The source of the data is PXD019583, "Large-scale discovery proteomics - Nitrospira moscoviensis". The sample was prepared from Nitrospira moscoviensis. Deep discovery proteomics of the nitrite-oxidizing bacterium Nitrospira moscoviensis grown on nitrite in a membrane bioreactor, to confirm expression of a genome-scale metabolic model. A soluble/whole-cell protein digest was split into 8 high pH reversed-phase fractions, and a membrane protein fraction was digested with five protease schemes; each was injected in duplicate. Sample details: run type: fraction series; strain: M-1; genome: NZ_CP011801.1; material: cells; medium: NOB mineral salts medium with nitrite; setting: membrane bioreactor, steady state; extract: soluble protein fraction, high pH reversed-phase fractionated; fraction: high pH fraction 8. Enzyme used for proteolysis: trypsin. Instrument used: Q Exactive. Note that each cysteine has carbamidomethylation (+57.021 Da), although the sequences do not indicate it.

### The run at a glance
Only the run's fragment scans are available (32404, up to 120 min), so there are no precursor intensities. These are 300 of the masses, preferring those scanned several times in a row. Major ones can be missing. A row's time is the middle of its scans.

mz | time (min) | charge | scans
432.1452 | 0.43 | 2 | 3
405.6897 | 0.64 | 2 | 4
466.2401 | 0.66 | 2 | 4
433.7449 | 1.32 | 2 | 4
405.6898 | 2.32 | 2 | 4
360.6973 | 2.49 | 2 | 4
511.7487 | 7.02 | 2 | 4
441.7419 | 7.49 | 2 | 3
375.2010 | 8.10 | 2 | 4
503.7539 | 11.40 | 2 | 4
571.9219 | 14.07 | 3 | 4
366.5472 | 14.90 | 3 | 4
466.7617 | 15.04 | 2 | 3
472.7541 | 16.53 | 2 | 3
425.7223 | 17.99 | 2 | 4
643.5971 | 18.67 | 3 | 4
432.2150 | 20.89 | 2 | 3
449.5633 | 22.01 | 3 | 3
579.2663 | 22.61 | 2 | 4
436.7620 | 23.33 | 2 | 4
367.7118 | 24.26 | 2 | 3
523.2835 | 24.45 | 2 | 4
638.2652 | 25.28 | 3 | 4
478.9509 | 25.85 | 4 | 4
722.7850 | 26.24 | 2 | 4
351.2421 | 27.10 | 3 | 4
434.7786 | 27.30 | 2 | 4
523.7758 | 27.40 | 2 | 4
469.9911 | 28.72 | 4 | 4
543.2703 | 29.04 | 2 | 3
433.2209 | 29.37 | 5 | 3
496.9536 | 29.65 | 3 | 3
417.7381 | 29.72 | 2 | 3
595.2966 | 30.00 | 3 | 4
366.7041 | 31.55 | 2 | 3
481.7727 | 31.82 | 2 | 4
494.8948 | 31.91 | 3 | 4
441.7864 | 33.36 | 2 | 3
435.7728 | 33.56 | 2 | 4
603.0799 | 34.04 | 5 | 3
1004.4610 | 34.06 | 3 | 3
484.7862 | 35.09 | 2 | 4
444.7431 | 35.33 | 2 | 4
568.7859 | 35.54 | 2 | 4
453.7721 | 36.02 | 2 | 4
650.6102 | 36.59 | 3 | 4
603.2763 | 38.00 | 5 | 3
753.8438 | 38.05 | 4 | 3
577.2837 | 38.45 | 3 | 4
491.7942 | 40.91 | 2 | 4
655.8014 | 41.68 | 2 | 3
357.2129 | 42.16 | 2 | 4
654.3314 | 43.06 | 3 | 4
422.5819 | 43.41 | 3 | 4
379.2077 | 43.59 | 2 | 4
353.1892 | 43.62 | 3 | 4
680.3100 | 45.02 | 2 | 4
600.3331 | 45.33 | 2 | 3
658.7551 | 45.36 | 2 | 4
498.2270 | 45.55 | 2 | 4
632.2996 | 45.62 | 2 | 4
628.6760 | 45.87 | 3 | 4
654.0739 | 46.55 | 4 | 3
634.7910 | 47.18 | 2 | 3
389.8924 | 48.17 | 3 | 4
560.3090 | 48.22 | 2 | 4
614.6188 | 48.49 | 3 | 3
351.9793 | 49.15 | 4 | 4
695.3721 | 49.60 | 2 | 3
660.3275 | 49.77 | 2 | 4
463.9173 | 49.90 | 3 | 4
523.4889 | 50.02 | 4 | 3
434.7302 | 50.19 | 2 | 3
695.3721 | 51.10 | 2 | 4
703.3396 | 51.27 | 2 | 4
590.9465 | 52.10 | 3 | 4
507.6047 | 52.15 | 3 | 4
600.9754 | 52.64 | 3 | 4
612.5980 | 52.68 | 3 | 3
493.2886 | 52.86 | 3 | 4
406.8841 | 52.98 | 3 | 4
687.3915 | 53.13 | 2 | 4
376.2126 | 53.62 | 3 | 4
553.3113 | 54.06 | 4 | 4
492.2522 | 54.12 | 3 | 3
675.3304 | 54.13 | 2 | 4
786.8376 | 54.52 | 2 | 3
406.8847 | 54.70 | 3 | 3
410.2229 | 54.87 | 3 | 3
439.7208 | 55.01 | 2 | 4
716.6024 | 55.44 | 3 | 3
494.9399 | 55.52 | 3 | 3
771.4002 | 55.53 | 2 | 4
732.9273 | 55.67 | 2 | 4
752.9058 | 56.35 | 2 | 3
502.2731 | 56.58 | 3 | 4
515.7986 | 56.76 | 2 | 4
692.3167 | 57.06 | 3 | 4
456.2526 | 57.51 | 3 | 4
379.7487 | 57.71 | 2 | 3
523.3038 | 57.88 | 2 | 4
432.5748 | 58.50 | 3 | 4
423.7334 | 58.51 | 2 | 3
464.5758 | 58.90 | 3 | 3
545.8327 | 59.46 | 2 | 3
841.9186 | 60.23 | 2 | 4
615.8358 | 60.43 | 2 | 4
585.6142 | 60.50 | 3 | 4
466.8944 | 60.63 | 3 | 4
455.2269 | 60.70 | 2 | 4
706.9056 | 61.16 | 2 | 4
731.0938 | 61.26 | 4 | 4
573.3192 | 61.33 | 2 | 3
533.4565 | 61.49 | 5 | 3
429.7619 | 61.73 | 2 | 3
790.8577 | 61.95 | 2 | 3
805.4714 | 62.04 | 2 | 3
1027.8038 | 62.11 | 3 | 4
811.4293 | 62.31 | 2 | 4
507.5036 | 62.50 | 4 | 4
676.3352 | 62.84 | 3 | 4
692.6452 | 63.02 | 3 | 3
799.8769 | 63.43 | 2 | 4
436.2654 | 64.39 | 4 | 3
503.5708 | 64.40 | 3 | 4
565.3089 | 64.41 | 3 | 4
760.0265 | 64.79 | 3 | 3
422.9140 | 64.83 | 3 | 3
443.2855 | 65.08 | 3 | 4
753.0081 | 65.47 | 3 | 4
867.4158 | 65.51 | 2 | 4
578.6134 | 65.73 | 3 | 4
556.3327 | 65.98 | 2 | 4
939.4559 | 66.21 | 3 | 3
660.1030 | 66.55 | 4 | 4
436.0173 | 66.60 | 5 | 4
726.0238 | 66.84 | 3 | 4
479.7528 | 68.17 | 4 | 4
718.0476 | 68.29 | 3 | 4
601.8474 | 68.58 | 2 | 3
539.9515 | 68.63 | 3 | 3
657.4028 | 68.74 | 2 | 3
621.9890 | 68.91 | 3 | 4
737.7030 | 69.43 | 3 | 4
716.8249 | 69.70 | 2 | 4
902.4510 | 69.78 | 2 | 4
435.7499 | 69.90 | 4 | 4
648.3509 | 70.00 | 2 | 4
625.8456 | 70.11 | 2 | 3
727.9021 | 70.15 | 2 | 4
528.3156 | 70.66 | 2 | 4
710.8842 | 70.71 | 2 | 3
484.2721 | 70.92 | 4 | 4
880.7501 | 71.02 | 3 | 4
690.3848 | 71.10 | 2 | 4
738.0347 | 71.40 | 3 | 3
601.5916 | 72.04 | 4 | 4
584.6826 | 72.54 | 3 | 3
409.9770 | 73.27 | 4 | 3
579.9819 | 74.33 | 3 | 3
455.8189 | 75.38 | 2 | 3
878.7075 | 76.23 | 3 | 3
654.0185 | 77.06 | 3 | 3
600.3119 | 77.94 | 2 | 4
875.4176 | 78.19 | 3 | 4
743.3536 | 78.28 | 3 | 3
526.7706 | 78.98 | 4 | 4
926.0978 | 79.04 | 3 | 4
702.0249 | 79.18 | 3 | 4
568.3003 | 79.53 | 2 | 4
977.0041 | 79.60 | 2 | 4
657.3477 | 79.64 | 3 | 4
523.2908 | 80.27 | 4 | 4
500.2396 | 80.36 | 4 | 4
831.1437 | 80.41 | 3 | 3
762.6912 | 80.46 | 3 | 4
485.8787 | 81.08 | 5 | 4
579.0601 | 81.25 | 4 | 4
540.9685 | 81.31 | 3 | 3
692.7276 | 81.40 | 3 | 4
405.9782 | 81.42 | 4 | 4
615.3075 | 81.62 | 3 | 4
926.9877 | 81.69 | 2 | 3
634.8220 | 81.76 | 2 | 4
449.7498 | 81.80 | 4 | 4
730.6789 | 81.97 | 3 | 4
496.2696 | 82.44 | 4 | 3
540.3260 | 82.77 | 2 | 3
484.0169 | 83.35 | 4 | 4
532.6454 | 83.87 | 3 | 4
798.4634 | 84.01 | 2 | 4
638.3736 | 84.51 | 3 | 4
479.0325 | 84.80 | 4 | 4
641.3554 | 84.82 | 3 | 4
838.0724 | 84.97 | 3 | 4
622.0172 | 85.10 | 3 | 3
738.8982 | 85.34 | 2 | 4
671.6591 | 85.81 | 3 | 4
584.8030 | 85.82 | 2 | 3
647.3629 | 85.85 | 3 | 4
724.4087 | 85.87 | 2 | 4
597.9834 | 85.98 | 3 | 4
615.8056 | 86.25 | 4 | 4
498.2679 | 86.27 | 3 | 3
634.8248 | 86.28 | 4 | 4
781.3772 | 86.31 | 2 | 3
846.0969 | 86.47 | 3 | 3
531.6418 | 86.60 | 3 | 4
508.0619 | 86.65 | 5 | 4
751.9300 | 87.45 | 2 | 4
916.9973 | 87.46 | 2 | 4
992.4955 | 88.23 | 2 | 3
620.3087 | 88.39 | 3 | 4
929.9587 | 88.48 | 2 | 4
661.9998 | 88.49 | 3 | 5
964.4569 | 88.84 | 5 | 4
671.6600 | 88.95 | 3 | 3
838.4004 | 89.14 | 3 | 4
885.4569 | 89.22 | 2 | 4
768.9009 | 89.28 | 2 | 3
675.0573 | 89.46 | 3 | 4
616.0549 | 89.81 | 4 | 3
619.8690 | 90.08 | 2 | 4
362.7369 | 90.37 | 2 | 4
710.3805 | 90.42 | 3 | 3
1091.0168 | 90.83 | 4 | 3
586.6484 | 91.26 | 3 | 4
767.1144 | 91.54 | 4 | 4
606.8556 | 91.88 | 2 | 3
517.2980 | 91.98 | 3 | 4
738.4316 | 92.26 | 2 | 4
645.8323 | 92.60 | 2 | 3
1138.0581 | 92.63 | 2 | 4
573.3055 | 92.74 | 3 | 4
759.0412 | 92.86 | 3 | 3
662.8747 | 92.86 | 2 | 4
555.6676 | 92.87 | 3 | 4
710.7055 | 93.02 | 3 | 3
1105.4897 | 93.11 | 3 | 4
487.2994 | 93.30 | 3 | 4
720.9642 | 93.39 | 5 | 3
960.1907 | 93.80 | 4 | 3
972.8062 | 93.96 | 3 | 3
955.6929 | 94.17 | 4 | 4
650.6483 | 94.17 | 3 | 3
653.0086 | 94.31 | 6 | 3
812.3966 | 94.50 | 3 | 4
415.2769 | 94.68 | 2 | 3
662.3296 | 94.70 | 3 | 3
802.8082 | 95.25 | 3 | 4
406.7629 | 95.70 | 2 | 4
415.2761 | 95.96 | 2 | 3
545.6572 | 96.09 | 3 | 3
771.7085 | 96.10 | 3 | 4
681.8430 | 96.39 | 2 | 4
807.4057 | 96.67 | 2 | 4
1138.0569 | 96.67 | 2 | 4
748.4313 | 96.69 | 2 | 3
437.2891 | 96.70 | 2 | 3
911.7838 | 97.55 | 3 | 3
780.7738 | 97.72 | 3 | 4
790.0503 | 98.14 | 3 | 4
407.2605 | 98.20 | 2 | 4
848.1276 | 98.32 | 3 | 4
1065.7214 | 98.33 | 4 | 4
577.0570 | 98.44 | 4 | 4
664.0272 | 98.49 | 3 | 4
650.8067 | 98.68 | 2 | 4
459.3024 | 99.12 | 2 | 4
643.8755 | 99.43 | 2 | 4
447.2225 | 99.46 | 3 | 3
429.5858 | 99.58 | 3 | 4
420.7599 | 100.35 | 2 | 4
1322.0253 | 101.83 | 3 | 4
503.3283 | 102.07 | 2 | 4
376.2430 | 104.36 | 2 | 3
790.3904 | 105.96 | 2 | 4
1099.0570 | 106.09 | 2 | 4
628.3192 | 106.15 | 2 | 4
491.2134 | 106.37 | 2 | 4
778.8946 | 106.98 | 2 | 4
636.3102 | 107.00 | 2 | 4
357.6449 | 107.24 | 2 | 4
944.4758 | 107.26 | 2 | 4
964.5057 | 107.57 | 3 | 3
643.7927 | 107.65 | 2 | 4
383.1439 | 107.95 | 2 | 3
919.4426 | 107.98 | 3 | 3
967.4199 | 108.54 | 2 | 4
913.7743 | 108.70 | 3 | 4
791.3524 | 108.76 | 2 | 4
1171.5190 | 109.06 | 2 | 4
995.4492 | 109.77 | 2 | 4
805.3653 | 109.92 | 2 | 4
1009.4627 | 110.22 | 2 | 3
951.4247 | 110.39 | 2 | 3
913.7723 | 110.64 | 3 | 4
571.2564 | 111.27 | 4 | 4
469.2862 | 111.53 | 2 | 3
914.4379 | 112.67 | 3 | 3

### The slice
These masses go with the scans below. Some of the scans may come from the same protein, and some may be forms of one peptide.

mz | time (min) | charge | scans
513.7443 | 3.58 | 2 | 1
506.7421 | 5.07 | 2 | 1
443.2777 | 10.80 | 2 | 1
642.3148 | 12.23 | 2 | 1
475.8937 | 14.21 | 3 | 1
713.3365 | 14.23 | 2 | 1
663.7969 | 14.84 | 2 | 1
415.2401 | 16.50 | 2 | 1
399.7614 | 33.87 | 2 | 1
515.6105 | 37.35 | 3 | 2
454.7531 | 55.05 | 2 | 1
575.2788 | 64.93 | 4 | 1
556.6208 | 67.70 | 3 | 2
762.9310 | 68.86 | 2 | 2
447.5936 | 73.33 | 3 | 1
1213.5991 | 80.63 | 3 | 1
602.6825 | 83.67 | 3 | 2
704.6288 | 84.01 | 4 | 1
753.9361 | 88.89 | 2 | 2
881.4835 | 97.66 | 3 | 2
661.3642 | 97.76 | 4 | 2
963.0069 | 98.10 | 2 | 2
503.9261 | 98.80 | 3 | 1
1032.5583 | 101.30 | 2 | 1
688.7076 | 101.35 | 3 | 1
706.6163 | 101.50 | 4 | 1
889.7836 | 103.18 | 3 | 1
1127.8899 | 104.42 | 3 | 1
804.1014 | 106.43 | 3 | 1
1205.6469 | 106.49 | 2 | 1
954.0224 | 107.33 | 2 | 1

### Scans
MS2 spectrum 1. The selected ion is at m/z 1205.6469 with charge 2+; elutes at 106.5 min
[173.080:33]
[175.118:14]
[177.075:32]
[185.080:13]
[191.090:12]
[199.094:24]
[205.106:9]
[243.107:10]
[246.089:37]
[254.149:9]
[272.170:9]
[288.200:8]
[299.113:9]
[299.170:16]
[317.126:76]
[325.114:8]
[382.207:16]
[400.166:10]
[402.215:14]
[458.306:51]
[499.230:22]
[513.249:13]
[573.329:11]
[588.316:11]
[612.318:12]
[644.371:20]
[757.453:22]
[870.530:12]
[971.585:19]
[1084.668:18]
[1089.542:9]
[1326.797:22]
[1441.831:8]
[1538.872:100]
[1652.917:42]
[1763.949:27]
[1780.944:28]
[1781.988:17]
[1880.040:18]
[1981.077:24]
Suggested sequence: MNAITVQNPDEILTLLADVALR
Certainty: 0.99
Protein: Uncharacterized protein (NITMOv2_2371, A0A0K2GCU6)
Fragment ions: y1 +R = 175.12, y2 +L = 288.20, y4 +VA = 458.31, y5 +D = 573.33, y6 +A = 644.37, y7 +L = 757.45, y8 +L = 870.53, y9 +T = 971.59, y10 +L = 1084.67, y12 +EI = 1326.80, y13 +D = 1441.83, y14 +P = 1538.87, y15 +N = 1652.92, y17 +VQ = 1880.04, y18 +T = 1981.08, b2 +MN = 246.09, b3 +A = 317.13, y16-NH3 = 1763.95, b3-H2O = 299.11, b5-H2O = 513.25, b6-H2O = 612.32, int QN = 243.11, int NAI = 299.17

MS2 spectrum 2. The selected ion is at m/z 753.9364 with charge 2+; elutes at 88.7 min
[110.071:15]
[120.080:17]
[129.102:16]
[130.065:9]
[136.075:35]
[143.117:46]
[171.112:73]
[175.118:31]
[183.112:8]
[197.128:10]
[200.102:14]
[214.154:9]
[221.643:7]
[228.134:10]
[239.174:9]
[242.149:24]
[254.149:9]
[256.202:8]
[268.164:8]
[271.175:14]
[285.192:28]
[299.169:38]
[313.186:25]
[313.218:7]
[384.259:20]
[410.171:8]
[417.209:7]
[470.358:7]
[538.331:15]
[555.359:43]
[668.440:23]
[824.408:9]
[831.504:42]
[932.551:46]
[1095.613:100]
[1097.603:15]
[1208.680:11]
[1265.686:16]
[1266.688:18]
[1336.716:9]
Suggested sequence: VAAGIYTYLPLGLR
Certainty: 0.99
Protein: Proline--tRNA ligase (proS, A0A0K2GAC6)
Fragment ions: y1 +R = 175.12, y5 = 555.36, y6 +L = 668.44, y7 +Y = 831.50, y8 +T = 932.55, y9 +Y = 1095.61, b2 +VA = 171.11, b3 +A = 242.15, b4 +G = 299.17, y2-NH3 = 271.18, y5-NH3 = 538.33, a2 = 143.12, a3 = 214.15, int AAG = 200.10, int PLG = 268.16, int AAGI = 313.19, immonium Y = 136.08

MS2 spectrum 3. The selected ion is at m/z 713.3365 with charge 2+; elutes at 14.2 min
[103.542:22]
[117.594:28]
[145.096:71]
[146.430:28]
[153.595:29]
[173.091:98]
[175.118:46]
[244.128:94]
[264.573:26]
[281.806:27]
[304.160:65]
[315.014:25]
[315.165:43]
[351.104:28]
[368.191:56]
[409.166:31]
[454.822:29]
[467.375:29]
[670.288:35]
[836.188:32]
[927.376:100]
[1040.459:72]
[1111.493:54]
Suggested sequence: TAAAAIEQNHDER
Certainty: 0.99
Protein: Proline--tRNA ligase (proS, A0A0K2GAC6)
Fragment ions: y1 +R = 175.12, y2 +E = 304.16, y5 +NHD = 670.29, b2 +TA = 173.09, b3 +A = 244.13, b4 +A = 315.17, b5-H2O = 368.19, a2 = 145.10

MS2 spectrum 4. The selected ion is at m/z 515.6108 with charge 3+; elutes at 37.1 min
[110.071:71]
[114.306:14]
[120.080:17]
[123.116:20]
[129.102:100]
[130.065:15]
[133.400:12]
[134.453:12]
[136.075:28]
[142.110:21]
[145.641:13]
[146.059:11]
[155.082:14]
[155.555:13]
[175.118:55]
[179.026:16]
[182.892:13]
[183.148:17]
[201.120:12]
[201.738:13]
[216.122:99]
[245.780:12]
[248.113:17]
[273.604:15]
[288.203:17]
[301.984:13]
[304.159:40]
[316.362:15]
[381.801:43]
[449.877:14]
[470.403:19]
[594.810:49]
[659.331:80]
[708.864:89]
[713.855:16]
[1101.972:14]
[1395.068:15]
Suggested sequence: KVEQIIREEMNR
Certainty: 0.90
Protein: Proline--tRNA ligase (proS, A0A0K2GAC6)
Fragment ions: y1 +R = 175.12, y9^2 = 594.81, y10^2 +E = 659.33, y11^2 +V = 708.86

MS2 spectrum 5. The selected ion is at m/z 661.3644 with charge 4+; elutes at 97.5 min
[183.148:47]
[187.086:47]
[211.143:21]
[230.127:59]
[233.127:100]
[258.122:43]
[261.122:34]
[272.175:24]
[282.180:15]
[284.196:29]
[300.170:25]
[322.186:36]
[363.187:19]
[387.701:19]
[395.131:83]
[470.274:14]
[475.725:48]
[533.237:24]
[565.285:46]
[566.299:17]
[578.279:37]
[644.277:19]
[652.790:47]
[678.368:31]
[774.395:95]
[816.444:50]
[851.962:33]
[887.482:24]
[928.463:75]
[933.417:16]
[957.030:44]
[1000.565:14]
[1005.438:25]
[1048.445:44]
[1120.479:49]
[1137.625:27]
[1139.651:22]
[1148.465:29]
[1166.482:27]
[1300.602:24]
Suggested sequence: GIIWPYPIAPFHLHLLPVSQSEK
Certainty: 0.99
Protein: Proline--tRNA ligase (proS, A0A0K2GAC6)
Fragment ions: y3 +SEK = 363.19, y5 +SQ = 578.28, y7 +PV = 774.40, y7^2 = 387.70, y8 +L = 887.48, y9 +L = 1000.57, y10 +H = 1137.63, y14^2 = 816.44, y15^2 +A = 851.96, y17^2 +PI = 957.03, b3 +GII = 284.20, b4 +W = 470.27, int PIA = 282.18

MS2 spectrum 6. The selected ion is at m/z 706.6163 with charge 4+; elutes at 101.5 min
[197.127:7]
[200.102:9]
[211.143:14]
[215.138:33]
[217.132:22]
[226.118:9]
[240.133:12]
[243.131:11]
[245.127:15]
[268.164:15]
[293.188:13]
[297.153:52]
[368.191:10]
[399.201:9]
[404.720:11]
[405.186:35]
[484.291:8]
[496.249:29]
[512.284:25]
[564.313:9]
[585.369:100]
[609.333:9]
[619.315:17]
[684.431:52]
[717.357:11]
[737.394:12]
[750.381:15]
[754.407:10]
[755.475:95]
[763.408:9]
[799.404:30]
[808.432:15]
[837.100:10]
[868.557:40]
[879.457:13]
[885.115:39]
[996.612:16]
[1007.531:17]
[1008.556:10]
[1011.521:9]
Suggested sequence: GIGSLFVTNDREIIGILTDTDMMRR
Certainty: 0.90
Protein: CBS domain-containing protein (NITMOv2_1775, A0A0K2GB69)
Fragment ions: y4^2 = 297.15, y6^2 +TD = 405.19, y18^3 = 717.36, y19^3 +V = 750.38, y20^3 +F = 799.40, y21^3 +L = 837.10, y23^3 +GS = 885.12
Probable second peptide in the scan: EIPFPGLPGAAAQIAVPLVTR/3 at m/z 706.41, with b2 = 243.13, y5 = 585.37, b7 = 754.41, y7 = 755.48, y8 = 868.56, y9 = 996.61

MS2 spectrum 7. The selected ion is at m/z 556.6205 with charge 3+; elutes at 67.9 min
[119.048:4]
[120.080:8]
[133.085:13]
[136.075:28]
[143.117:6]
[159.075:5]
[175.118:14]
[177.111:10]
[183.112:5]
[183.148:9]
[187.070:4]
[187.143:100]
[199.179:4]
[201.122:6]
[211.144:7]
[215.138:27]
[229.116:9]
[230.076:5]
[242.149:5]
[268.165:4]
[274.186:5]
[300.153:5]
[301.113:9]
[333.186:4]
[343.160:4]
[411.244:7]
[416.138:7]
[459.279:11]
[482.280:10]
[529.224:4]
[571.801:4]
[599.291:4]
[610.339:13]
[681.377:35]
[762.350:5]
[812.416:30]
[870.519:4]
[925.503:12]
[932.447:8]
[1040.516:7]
Suggested sequence: TLLDANDLMAQAHVR
Certainty: 0.99
Protein: CBS domain-containing protein (NITMOv2_1775, A0A0K2GB69)
Fragment ions: y1 +R = 175.12, y2 +V = 274.19, y3 +H = 411.24, y4 +A = 482.28, y5 +Q = 610.34, y6 +A = 681.38, y7 +M = 812.42, y8 +L = 925.50, y9 +D = 1040.52, b2 +TL = 215.14, a2 = 187.14, int DA-CO = 159.08, int DA = 187.07, int LD-CO = 201.12, int LD = 229.12, int ND = 230.08, int LDA = 300.15, int DAN = 301.11, int NDL = 343.16, int DAND = 416.14

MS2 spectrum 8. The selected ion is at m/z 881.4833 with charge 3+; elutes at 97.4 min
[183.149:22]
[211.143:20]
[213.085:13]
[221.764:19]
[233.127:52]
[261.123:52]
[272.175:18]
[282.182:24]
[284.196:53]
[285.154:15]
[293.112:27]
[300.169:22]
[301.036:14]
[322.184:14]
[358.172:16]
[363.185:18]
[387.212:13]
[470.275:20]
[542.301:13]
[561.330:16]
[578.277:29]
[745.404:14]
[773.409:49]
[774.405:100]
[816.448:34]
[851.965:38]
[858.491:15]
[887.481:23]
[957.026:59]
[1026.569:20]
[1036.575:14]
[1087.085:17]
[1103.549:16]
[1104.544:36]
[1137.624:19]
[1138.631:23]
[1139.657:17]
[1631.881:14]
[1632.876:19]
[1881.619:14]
The same neutral mass as scan 5, at another charge and at about the same time. The peaks in common include that scan's b4, y3, y5, y8, y10, y14^2, y15^2 and y17^2.
Suggested sequence: GIIWPYPIAPFHLHLLPVSQSEK
Certainty: 0.90
Protein: Proline--tRNA ligase (proS, A0A0K2GAC6)
Fragment ions: y3 +SEK = 363.19, y5 +SQ = 578.28, y8 +LPV = 887.48, y10 +HL = 1137.62, y14 = 1631.88, y14^2 = 816.45, y15^2 +A = 851.97, y17^2 +PI = 957.03, y19^2 +PY = 1087.09, b3 +GII = 284.20, b4 +W = 470.28, int PI-CO = 183.15, int PI = 211.14, int PY-CO = 233.13, int PY = 261.12, int IW-CO = 272.18, int PIA = 282.18, int IW = 300.17, int PYP = 358.17, y10 M+1 = 1138.63, y14 M+1 = 1632.88

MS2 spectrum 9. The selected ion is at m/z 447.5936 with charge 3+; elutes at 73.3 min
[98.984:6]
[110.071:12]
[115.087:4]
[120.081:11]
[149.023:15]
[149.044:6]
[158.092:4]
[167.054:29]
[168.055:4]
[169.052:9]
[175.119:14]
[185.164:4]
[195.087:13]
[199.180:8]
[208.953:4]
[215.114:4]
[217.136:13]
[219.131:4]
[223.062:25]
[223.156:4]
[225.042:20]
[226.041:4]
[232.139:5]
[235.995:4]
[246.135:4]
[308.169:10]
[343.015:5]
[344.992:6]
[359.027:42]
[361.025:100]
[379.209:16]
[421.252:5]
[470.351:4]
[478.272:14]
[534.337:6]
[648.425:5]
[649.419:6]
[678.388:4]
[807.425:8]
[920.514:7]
Suggested sequence: LLGHIESIVFGR
Certainty: 0.99
Protein: Putative N-acetyltransferase (NITMOv2_0525, A0A0K2G7M0)
Fragment ions: y1 +R = 175.12, y2 +G = 232.14, y3 +F = 379.21, y4 +V = 478.27, y6 +SI = 678.39, y7 +E = 807.43, y8 +I = 920.51, b4 = 421.25, b5 +I = 534.34, y1-NH3 = 158.09, y2-NH3 = 215.11, a2 = 199.18, int LGH = 308.17, immonium H = 110.07, immonium F = 120.08

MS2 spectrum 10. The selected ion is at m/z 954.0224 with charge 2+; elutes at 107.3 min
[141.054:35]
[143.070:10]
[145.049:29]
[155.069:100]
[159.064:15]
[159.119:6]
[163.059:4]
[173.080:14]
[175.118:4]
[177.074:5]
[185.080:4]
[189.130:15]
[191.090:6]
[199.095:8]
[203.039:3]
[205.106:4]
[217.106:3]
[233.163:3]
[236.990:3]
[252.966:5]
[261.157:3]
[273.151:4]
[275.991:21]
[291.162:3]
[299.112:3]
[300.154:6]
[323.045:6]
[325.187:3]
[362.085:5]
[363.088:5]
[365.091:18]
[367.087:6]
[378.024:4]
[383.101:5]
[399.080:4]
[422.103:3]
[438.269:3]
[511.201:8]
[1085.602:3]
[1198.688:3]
Suggested sequence: FLLGDYLELLGIAGWAR
Certainty: 0.90
Protein: Putative N-acetyltransferase (NITMOv2_0525, A0A0K2G7M0)
Fragment ions: y1 +R = 175.12, y10 = 1085.60, y11 +L = 1198.69, b2 +FL = 261.16, a2 = 233.16

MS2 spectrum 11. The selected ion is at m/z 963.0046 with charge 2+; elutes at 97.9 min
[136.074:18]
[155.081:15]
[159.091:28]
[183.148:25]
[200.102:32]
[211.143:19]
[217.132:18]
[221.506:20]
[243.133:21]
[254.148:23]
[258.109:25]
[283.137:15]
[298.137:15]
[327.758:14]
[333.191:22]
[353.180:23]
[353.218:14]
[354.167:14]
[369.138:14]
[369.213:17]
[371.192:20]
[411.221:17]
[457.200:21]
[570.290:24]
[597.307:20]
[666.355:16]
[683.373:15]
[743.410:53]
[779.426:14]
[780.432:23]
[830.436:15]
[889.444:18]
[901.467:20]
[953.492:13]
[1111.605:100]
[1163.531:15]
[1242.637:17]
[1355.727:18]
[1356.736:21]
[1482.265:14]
Suggested sequence: AGAQELLMPIASPAELWK
Certainty: 0.90
Protein: Proline--tRNA ligase (proS, A0A0K2GAC6)
Fragment ions: y2 +WK = 333.19, y6 = 743.41, y7 +S = 830.44, y8 +A = 901.47, y10 +PI = 1111.61, y11 +M = 1242.64, y12 +L = 1355.73, b3 +AGA = 200.10, b5 +QE = 457.20, b6 +L = 570.29, b7 +L = 683.37, b7-NH3 = 666.36, int PI-CO = 183.15, int PI = 211.14, int EL = 243.13, int QE = 258.11, int PAE = 298.14, int QEL-H2O = 353.18, int PIAS = 369.21, int QEL = 371.19, int PAEL = 411.22, immonium W = 159.09, y12 M+1 = 1356.74

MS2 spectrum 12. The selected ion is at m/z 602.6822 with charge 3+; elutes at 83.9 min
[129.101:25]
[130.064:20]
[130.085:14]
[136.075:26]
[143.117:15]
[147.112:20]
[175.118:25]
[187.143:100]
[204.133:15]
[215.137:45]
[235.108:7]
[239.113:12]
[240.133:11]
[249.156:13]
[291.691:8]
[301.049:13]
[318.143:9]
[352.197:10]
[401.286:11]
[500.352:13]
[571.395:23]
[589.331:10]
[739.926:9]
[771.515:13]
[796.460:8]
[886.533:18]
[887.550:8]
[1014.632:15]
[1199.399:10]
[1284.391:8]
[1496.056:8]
Suggested sequence: TLLYTAEKDTVAVLIR
Certainty: 0.99
Protein: Proline--tRNA ligase (proS, A0A0K2GAC6)
Fragment ions: y1 +R = 175.12, y3 +LI = 401.29, y4 +V = 500.35, y5 +A = 571.40, y7 +TV = 771.52, y8 +D = 886.53, y9 +K = 1014.63, y13^2 = 739.93, y14^2 +L = 796.46, b2 +TL = 215.14, a2 = 187.14, immonium Y = 136.08

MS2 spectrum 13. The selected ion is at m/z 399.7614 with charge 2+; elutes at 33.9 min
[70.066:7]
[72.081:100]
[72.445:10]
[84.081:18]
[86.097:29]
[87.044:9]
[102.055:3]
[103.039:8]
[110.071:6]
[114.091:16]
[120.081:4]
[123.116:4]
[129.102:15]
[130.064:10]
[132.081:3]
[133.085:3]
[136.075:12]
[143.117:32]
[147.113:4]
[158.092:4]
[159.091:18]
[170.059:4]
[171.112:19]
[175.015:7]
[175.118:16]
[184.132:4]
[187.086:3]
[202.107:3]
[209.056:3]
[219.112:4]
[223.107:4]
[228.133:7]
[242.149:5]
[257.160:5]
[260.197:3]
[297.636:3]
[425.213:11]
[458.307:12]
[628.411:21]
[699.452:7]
Suggested sequence: VAGIAIVR
Certainty: 0.99
Protein: Putative N-acetyltransferase (NITMOv2_0525, A0A0K2G7M0)
Fragment ions: y1 +R = 175.12, y4 +AIV = 458.31, y6 +GI = 628.41, y7 +A = 699.45, b2 +VA = 171.11, b3 +G = 228.13, y1-NH3 = 158.09, y2-NH3 = 257.16, a2 = 143.12, int AGI = 242.15, immonium V = 72.08, immonium L/I = 86.10

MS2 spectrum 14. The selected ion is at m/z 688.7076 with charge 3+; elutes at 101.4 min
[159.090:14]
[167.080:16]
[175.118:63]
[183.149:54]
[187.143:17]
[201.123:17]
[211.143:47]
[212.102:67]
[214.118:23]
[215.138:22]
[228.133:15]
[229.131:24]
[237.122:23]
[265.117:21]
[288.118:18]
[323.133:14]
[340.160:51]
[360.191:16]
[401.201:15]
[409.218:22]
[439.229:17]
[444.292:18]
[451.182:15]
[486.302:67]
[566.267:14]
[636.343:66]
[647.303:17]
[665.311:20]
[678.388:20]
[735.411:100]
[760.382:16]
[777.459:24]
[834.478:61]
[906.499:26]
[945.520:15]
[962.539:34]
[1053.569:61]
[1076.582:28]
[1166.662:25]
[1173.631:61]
Suggested sequence: LTYTADIIPNQVVNLFSR
Certainty: 0.99
Protein: Putative Acriflavine resistance protein acrA (NITMOv2_0595, A0A0K2G7T2)
Fragment ions: y1 +R = 175.12, y3 +FS = 409.22, y5 +NL = 636.34, y6 +V = 735.41, y7 +V = 834.48, y8 +Q = 962.54, y9 +N = 1076.58, y10 +P = 1173.63, b2 +LT = 215.14, b6 = 665.31, y8-NH3 = 945.52, b3-H2O = 360.19, b6-H2O = 647.30, b7-H2O = 760.38, a2 = 187.14, int IP-CO = 183.15, int IP = 211.14, int PN = 212.10, int VN = 214.12, int QV = 228.13, int TY-CO = 237.12, int TY = 265.12, int TAD = 288.12, int PNQ = 340.16, int TADI = 401.20, int PNQV = 439.23, int YTAD = 451.18

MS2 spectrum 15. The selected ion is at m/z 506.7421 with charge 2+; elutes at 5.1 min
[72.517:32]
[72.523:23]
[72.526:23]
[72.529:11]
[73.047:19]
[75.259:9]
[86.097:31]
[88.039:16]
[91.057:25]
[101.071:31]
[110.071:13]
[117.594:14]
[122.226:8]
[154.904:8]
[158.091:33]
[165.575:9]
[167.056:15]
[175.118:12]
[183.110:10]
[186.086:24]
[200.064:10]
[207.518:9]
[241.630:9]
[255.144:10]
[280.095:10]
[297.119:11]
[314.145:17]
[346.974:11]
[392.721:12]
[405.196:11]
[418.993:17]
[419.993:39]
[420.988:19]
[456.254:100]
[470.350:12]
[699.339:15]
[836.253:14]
Suggested sequence: NAQAGDPSPR
Certainty: 0.90
Protein: Proline--tRNA ligase (proS, A0A0K2GAC6)
Fragment ions: y1 +R = 175.12, y4 +PSP = 456.25, y7 +AGD = 699.34, b2 +NA = 186.09, b3 +Q = 314.15, y2-NH3 = 255.14, y8-H2O^2 = 405.20, b3-NH3 = 297.12, a2 = 158.09, immonium D = 88.04, immonium Q = 101.07

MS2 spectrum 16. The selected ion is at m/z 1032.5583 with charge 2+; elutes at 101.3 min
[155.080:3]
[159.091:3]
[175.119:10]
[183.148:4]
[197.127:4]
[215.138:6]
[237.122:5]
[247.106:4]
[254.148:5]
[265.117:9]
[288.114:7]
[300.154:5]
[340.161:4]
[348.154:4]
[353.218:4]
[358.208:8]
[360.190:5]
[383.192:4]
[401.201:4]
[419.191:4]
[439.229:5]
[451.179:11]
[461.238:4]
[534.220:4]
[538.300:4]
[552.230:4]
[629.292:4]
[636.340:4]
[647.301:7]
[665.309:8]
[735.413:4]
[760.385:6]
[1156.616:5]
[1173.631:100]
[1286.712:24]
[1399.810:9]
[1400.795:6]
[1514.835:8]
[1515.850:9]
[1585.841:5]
Same neutral mass as scan 14, at another charge and at about the same time. Recurring here: that scan's b2, b6, y1, y5, y6 and y10.
Suggested sequence: LTYTADIIPNQVVNLFSR
Certainty: 0.99
Protein: Putative Acriflavine resistance protein acrA (NITMOv2_0595, A0A0K2G7T2)
Fragment ions: y1 +R = 175.12, y5 = 636.34, y6 +V = 735.41, y10 = 1173.63, y11 +I = 1286.71, y12 +I = 1399.81, y13 +D = 1514.84, y14 +A = 1585.84, b2 +LT = 215.14, b6 = 665.31, y10-NH3 = 1156.62, b2-H2O = 197.13, b3-H2O = 360.19, b4-H2O = 461.24, b6-H2O = 647.30, b7-H2O = 760.39, int TY-CO = 237.12, int TY-H2O = 247.11, int TY = 265.12, int ADI = 300.15, int PNQ = 340.16, int TADI = 401.20, int PNQV = 439.23, int YTAD = 451.18, int PNQVV = 538.30, y13 M+1 = 1515.85

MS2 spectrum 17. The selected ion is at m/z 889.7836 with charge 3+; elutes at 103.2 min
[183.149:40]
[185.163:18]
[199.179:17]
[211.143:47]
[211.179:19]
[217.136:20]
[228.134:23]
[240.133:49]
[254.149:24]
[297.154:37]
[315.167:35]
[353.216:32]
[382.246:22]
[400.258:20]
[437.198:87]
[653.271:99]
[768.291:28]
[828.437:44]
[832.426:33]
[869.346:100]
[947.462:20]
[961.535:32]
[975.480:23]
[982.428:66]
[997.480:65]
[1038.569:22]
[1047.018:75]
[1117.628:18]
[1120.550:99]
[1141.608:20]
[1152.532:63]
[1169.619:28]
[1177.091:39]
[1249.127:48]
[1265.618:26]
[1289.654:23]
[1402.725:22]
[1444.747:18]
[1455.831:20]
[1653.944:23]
Suggested sequence: GIGSLFVTNDREIIGILTDTDMMR
Certainty: 0.99
Protein: CBS domain-containing protein (NITMOv2_1775, A0A0K2GB69)
Fragment ions: y3 +MMR = 437.20, y5 +TD = 653.27, y6 +D = 768.29, y7 +T = 869.35, y8 +L = 982.43, y10 +GI = 1152.53, y11 +I = 1265.62, y14^2 +REI = 832.43, y17^2 +TND = 997.48, y18^2 +V = 1047.02, y19^2 +F = 1120.55, y20^2 +L = 1177.09, y22^2 +GS = 1249.13, b3 +GIG = 228.13, b4 +S = 315.17, b12 = 1289.65, b13 +I = 1402.73, b4-H2O = 297.15

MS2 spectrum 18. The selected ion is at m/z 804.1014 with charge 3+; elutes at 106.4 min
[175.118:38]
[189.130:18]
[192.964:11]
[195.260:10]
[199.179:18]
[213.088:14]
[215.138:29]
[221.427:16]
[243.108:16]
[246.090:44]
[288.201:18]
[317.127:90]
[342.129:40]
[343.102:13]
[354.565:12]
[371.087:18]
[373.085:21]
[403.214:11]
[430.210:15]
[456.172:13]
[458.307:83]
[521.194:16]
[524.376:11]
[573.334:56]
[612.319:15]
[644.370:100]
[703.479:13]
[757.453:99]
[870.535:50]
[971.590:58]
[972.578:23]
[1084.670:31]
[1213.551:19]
The same neutral mass as scan 1, at another charge and at about the same time. The peaks in common include that scan's y2, y4, y5, y6, y7, y8, y9 and y10.
Suggested sequence: MNAITVQNPDEILTLLADVALR
Certainty: 0.99
Protein: Uncharacterized protein (NITMOv2_2371, A0A0K2GCU6)
Fragment ions: y1 +R = 175.12, y2 +L = 288.20, y4 +VA = 458.31, y5 +D = 573.33, y6 +A = 644.37, y7 +L = 757.45, y8 +L = 870.54, y9 +T = 971.59, y10 +L = 1084.67, b2 +MN = 246.09, b3 +A = 317.13, b4 +I = 430.21, b11 = 1213.55, b6-H2O = 612.32, int PD = 213.09, int IT = 215.14, int QN = 243.11, int PDE = 342.13, int NPDE = 456.17

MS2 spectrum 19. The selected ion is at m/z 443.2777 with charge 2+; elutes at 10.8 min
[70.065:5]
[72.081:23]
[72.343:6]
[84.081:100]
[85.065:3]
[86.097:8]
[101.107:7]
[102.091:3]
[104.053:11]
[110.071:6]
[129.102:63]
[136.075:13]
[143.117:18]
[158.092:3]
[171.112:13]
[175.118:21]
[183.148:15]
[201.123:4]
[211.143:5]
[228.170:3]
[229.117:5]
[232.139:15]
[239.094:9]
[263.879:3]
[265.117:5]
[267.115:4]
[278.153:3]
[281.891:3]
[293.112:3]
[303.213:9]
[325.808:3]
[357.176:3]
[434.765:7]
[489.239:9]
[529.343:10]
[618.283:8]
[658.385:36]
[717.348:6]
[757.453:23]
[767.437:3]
Suggested sequence: KVEQIIR
Certainty: 0.99
Protein: Proline--tRNA ligase (proS, A0A0K2GAC6)
Fragment ions: y1 +R = 175.12, y4 +QII = 529.34, y5 +E = 658.39, y6 +V = 757.45, b2 +KV = 228.17, y1-NH3 = 158.09, b2-NH3 = 211.14, a1 = 101.11, parent-NH3^2 = 434.77, int VEQ = 357.18, immonium V = 72.08, immonium K-NH3 = 84.08, immonium L/I = 86.10

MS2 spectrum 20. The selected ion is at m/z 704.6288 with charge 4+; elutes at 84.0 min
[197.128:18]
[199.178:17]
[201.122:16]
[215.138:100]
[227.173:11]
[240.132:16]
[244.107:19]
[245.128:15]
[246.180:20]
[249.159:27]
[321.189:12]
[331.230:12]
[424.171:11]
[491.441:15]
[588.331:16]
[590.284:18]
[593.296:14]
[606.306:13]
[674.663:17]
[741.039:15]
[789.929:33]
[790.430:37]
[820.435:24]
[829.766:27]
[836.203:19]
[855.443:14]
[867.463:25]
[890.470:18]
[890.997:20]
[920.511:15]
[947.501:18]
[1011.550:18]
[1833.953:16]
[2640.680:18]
Suggested sequence: TLLYTAEKDTVAVLIRGDHEVNEVK as its M+2 isotope
Certainty: 0.90
Protein: Proline--tRNA ligase (proS, A0A0K2GAC6)
Fragment ions: y2 +VK = 246.18, y5 +VNE = 588.33, y14^2 = 789.93, y17^2 +DTV = 947.50, y18^2 +K = 1011.55, b2 +TL = 215.14, b8 = 920.51, b2-H2O = 197.13, y14^2 M+1 = 790.43

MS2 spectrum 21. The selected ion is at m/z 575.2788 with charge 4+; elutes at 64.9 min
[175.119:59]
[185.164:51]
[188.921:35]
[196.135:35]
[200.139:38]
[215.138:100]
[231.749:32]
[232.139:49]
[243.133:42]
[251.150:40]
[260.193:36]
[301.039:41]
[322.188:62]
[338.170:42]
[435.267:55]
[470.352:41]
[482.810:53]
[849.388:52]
Suggested sequence: no peptide assigned

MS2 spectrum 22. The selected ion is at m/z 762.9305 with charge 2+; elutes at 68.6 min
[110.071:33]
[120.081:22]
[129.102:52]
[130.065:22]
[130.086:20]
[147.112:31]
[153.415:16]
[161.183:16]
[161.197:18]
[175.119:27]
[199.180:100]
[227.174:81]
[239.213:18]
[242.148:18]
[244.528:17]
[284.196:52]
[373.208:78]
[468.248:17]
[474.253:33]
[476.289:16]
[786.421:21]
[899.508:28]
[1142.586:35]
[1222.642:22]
Suggested sequence: LLGVNEIQLATPEK
Certainty: 0.99
Protein: Proline--tRNA ligase (proS, A0A0K2GAC6)
Fragment ions: y1 +K = 147.11, y3 +PE = 373.21, y4 +T = 474.25, y7 +QLA = 786.42, y8 +I = 899.51, y10 +NE = 1142.59, b2 +LL = 227.17, b3 +G = 284.20, y1-H2O = 129.10, y1-NH3 = 130.09, a2 = 199.18, int IQ = 242.15

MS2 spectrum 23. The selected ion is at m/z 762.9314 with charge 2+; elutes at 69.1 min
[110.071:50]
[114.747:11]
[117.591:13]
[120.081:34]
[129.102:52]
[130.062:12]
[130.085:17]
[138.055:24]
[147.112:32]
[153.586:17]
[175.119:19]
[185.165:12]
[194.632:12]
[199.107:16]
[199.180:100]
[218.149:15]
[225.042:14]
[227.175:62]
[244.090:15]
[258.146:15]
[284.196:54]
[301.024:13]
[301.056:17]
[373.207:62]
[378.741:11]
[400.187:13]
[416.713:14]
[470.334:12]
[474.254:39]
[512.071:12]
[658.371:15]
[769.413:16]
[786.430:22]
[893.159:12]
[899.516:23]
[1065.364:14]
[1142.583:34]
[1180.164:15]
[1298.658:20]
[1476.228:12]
Same precursor as scan 22 and at about the same time. Recurring here: that scan's b2, b3, y1, y3, y4, y7 and y8.
Suggested sequence: LLGVNEIQLATPEK
Certainty: 0.99
Protein: Proline--tRNA ligase (proS, A0A0K2GAC6)
Fragment ions: y1 +K = 147.11, y3 +PE = 373.21, y4 +T = 474.25, y6 +LA = 658.37, y7 +Q = 786.43, y8 +I = 899.52, b2 +LL = 227.18, b3 +G = 284.20, y1-H2O = 129.10, y1-NH3 = 130.09, y2-H2O = 258.15, y7-NH3 = 769.41, a2 = 199.18, int TP = 199.11, int NE = 244.09

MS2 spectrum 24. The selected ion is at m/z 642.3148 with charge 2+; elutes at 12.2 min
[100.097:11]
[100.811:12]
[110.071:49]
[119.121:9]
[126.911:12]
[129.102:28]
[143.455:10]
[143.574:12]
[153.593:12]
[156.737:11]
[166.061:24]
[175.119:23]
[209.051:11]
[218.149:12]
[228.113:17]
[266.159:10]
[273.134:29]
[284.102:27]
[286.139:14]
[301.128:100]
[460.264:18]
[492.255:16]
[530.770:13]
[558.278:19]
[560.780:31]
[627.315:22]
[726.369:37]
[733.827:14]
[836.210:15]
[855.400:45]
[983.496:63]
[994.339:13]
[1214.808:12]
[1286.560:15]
Suggested sequence: YHKEHEWVR
Certainty: 0.99
Protein: Glycine cleavage system H protein (gcvH, A0A0K2GBJ0)
Fragment ions: y1 +R = 175.12, y3 +WV = 460.26, y5 +HE = 726.37, y6 +E = 855.40, y7 +K = 983.50, y7^2 = 492.26, y8^2 +H = 560.78, b2 +YH = 301.13, a2 = 273.13, int HK = 266.16, immonium H = 110.07

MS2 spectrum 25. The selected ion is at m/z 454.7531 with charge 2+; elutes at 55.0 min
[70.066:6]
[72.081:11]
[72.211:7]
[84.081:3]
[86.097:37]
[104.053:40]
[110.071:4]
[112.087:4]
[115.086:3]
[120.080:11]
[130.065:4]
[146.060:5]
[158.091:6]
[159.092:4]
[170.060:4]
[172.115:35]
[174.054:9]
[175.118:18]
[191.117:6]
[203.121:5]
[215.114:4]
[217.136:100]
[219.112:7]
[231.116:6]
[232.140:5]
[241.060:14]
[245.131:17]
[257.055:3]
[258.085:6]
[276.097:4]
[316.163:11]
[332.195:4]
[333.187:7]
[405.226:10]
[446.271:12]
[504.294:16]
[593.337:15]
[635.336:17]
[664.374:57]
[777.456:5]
Suggested sequence: MIAFLTGR
Certainty: 0.99
Protein: Holliday junction branch migration complex subunit RuvA (ruvA, A0A0K2G854)
Fragment ions: y1 +R = 175.12, y2 +G = 232.14, y3 +T = 333.19, y4 +L = 446.27, y5 +F = 593.34, y6 +A = 664.37, y7 +I = 777.46, b2 +MI = 245.13, b3 +A = 316.16, y1-NH3 = 158.09, y2-NH3 = 215.11, a2 = 217.14, int AF-CO = 191.12, int AF = 219.11, int IAF = 332.20, immonium L/I = 86.10, immonium M = 104.05, immonium R-NH3 = 112.09, immonium F = 120.08

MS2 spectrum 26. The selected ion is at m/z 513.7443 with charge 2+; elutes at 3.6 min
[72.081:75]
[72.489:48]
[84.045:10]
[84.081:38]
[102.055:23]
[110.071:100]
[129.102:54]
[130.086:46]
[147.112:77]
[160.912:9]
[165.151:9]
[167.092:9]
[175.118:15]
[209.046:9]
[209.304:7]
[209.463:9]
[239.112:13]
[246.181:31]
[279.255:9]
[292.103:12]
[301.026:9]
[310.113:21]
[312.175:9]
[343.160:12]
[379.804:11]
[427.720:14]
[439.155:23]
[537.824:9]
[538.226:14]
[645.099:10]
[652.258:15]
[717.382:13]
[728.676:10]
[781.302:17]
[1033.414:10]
Suggested sequence: GDHEVNEVK
Certainty: 0.99
Protein: Proline--tRNA ligase (proS, A0A0K2GAC6)
Fragment ions: y1 +K = 147.11, y2 +V = 246.18, y6 = 717.38, y7^2 +H = 427.72, b3 +GDH = 310.11, b4 +E = 439.16, b5 +V = 538.23, b6 +N = 652.26, b7 +E = 781.30, y1-H2O = 129.10, y1-NH3 = 130.09, b3-H2O = 292.10, int EVN = 343.16, immonium V = 72.08, immonium E-H2O = 84.05, immonium K-NH3 = 84.08, immonium E = 102.06, immonium H = 110.07

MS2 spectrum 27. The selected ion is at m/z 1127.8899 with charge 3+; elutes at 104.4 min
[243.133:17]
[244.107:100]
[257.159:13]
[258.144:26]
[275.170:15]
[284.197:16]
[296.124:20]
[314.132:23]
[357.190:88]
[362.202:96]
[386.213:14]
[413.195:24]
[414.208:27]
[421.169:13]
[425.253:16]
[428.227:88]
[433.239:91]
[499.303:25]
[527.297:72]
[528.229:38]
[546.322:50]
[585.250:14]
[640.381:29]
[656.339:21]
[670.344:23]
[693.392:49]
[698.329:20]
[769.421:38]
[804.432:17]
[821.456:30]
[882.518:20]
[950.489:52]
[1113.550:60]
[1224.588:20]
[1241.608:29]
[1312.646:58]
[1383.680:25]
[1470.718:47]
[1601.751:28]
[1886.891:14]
Suggested sequence: GWIAVIELSNPSEVDGLMSAAQYEQFLASQK
Certainty: 0.99
Protein: Glycine cleavage system H protein (gcvH, A0A0K2GBJ0)
Fragment ions: y2 +QK = 275.17, y3 +S = 362.20, y4 +A = 433.24, y5 +L = 546.32, y6 +F = 693.39, y7 +Q = 821.46, y8 +E = 950.49, y9 +Y = 1113.55, y10 +Q = 1241.61, y11 +A = 1312.65, y12 +A = 1383.68, y13 +S = 1470.72, y14 +M = 1601.75, y17 +DGL = 1886.89, b2 +GW = 244.11, b3 +I = 357.19, b4 +A = 428.23, b5 +V = 527.30, b6 +I = 640.38, b7 +E = 769.42, y2-H2O = 257.16, y2-NH3 = 258.14, y7-NH3 = 804.43, y10-NH3 = 1224.59, a5 = 499.30, int IE = 243.13, int IAV = 284.20, int PSE-H2O = 296.12, int PSE = 314.13, int QYE = 421.17, int PSEVD = 528.23, int PSEVDG = 585.25

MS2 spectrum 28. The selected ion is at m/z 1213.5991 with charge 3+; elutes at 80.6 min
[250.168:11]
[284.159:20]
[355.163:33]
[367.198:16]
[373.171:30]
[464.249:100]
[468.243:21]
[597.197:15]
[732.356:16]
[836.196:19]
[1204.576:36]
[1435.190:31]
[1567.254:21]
Suggested sequence: TTSTIYTPVSGTISSINTDLKDHPEVVNSDPYGK as its M+2 isotope
Certainty: 0.60
Protein: Glycine cleavage system H protein (gcvH, A0A0K2GBJ0), if the peptide is right
Fragment ions: y3 +YGK = 367.20, y4 +P = 464.25, y11 = 1204.58, y27^2 = 1435.19, y29^2 +YT = 1567.25, b4-H2O = 373.17, int PVS = 284.16

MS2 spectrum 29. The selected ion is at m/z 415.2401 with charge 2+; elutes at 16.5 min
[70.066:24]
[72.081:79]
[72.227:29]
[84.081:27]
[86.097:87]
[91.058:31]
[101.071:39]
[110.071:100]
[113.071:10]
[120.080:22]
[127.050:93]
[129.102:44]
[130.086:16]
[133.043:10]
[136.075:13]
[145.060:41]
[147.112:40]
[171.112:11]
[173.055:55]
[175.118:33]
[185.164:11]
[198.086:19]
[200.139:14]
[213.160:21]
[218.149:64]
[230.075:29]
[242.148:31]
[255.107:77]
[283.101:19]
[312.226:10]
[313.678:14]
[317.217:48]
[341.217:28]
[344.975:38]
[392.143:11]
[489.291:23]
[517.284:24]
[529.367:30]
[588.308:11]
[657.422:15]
Suggested sequence: GDGALVVAK
Certainty: 0.99
Protein: Proline--tRNA ligase (proS, A0A0K2GAC6)
Fragment ions: y1 +K = 147.11, y2 +A = 218.15, y3 +V = 317.22, y5 +LV = 529.37, y7 +GA = 657.42, b2 +GD = 173.06, b3 +G = 230.08, y1-H2O = 129.10, y1-NH3 = 130.09, y2-H2O = 200.14, b4-H2O = 283.10, a2 = 145.06, int GAL = 242.15, int LVV = 312.23, int GALV = 341.22, immonium V = 72.08, immonium K-NH3 = 84.08, immonium L/I = 86.10

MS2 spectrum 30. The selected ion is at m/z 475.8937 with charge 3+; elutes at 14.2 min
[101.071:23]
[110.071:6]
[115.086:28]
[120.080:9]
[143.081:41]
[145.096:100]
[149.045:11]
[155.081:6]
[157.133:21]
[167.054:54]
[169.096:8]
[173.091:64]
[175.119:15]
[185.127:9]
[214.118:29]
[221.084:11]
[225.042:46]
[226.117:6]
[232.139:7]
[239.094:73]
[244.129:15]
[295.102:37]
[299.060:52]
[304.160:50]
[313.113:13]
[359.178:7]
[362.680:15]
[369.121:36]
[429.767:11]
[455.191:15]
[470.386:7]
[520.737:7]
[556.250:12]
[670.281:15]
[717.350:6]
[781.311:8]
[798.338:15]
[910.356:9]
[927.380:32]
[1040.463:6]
The same neutral mass as scan 3, at another charge and at about the same time. The peaks in common include scan 3's b2, b3, y1, y2 and y5.
Suggested sequence: TAAAAIEQNHDER
Certainty: 0.99
Protein: Proline--tRNA ligase (proS, A0A0K2GAC6)
Fragment ions: y1 +R = 175.12, y2 +E = 304.16, y4 +HD = 556.25, y5 +N = 670.28, y6 +Q = 798.34, y7 +E = 927.38, y8 +I = 1040.46, y8^2 = 520.74, b2 +TA = 173.09, b3 +A = 244.13, y6-NH3 = 781.31, y7-NH3 = 910.36, y7-H2O^2 = 455.19, b2-H2O = 155.08, b3-H2O = 226.12, a2 = 145.10, int AA-CO = 115.09, int AA = 143.08, int AI-CO = 157.13, int AI = 185.13, int AAA = 214.12, immonium Q = 101.07, immonium H = 110.07

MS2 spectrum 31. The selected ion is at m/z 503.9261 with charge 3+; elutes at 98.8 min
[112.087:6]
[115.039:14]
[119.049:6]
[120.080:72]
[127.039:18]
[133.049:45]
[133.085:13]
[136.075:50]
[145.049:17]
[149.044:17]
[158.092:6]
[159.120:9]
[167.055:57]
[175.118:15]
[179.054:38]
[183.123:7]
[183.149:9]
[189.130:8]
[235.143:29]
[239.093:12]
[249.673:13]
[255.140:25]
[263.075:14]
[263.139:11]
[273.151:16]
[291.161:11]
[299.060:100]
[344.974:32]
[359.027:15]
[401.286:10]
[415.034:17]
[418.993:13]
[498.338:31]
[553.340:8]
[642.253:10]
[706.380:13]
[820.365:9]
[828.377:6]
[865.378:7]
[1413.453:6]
Suggested sequence: not identified

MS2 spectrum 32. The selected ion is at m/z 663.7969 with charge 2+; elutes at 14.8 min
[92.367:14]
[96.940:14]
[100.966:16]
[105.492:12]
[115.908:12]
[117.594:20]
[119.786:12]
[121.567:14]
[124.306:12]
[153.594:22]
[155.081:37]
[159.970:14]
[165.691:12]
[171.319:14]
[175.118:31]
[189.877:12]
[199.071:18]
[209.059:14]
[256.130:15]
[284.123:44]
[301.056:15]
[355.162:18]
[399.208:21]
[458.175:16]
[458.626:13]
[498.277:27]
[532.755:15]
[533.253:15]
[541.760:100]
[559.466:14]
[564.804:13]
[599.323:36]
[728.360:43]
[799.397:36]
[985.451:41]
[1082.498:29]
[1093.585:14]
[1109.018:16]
Suggested sequence: EDPGEAETVSHR
Certainty: 0.99
Protein: Proline--tRNA ligase (proS, A0A0K2GAC6)
Fragment ions: y1 +R = 175.12, y3 +SH = 399.21, y4 +V = 498.28, y5 +T = 599.32, y6 +E = 728.36, y7 +A = 799.40, y9 +GE = 985.45, y10 +P = 1082.50, y10^2 = 541.76, y10-H2O^2 = 532.76, y10-NH3^2 = 533.25, int PG = 155.08, int PGE = 284.12, int PGEA = 355.16

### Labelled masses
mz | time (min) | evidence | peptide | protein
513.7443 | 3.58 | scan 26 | GDHEVNEVK | proS
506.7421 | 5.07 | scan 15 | NAQAGDPSPR | proS
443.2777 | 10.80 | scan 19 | KVEQIIR | proS
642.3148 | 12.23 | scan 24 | YHKEHEWVR | gcvH
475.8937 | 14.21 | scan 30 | TAAAAIEQNHDER | proS
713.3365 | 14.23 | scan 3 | TAAAAIEQNHDER | proS
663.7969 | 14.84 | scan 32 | EDPGEAETVSHR | proS
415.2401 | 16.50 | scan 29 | GDGALVVAK | proS
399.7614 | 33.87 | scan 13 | VAGIAIVR | Putative N-acetyltransferase (A0A0K2G7M0)
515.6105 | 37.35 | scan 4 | KVEQIIREEMNR | proS
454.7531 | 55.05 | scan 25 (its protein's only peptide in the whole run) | MIAFLTGR | ruvA (rests on one peptide)
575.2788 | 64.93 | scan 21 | unlabelled | -
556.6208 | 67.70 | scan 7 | TLLDANDLMAQAHVR | CBS domain-containing protein (A0A0K2GB69)
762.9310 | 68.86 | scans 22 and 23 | LLGVNEIQLATPEK | proS
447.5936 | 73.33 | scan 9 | LLGHIESIVFGR | Putative N-acetyltransferase (A0A0K2G7M0)
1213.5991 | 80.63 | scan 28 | TTSTIYTPVSGTISSINTDLKDHPEVVNSDPYGK as its M+2 isotope (uncertain) | gcvH, if the peptide is right
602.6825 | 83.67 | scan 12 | TLLYTAEKDTVAVLIR | proS
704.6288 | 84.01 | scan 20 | TLLYTAEKDTVAVLIRGDHEVNEVK as its M+2 isotope | proS
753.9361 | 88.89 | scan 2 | VAAGIYTYLPLGLR | proS
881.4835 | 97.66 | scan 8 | GIIWPYPIAPFHLHLLPVSQSEK | proS
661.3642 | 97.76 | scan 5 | GIIWPYPIAPFHLHLLPVSQSEK | proS
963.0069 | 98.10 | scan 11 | AGAQELLMPIASPAELWK | proS
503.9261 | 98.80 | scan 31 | unlabelled | -
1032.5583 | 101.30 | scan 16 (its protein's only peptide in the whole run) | LTYTADIIPNQVVNLFSR | Putative Acriflavine resistance protein acrA (A0A0K2G7T2) (rests on one peptide)
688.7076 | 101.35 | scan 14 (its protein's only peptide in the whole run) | LTYTADIIPNQVVNLFSR | Putative Acriflavine resistance protein acrA (A0A0K2G7T2) (rests on one peptide)
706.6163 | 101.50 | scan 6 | GIGSLFVTNDREIIGILTDTDMMRR | CBS domain-containing protein (A0A0K2GB69)
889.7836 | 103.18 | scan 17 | GIGSLFVTNDREIIGILTDTDMMR | CBS domain-containing protein (A0A0K2GB69)
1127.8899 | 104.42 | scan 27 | GWIAVIELSNPSEVDGLMSAAQYEQFLASQK | gcvH
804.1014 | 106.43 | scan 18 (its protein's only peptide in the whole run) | MNAITVQNPDEILTLLADVALR | Uncharacterized protein (A0A0K2GCU6) (rests on one peptide)
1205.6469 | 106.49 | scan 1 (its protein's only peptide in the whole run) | MNAITVQNPDEILTLLADVALR | Uncharacterized protein (A0A0K2GCU6) (rests on one peptide)
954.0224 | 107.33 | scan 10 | FLLGDYLELLGIAGWAR | Putative N-acetyltransferase (A0A0K2G7M0)

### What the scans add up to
- Scans 2, 3, 4, 5, 8, 11, 12, 15, 19, 20, 22, 23, 26, 29, 30 and 32: 13 peptides of Proline--tRNA ligase (proS, A0A0K2GAC6). These scans cover residues 13-24, 35-48, 52-81, 280-304, 308-321, 384-402 and 446-481 of its 567 residues.
- Scans 6, 7 and 17: 3 peptides of CBS domain-containing protein (NITMOv2_1775, A0A0K2GB69). These scans cover residues 34-58 and 87-101 of its 130 residues.
- Scans 9, 10 and 13: 3 peptides of Putative N-acetyltransferase (NITMOv2_0525, A0A0K2G7M0). These scans cover residues 59-66, 69-85 and 93-104 of its 159 residues.
- Scans 24 and 27: 2 peptides of Glycine cleavage system H protein (gcvH, A0A0K2GBJ0). These scans cover residues 8-16 and 97-127 of its 129 residues. Scan 28 may belong here too.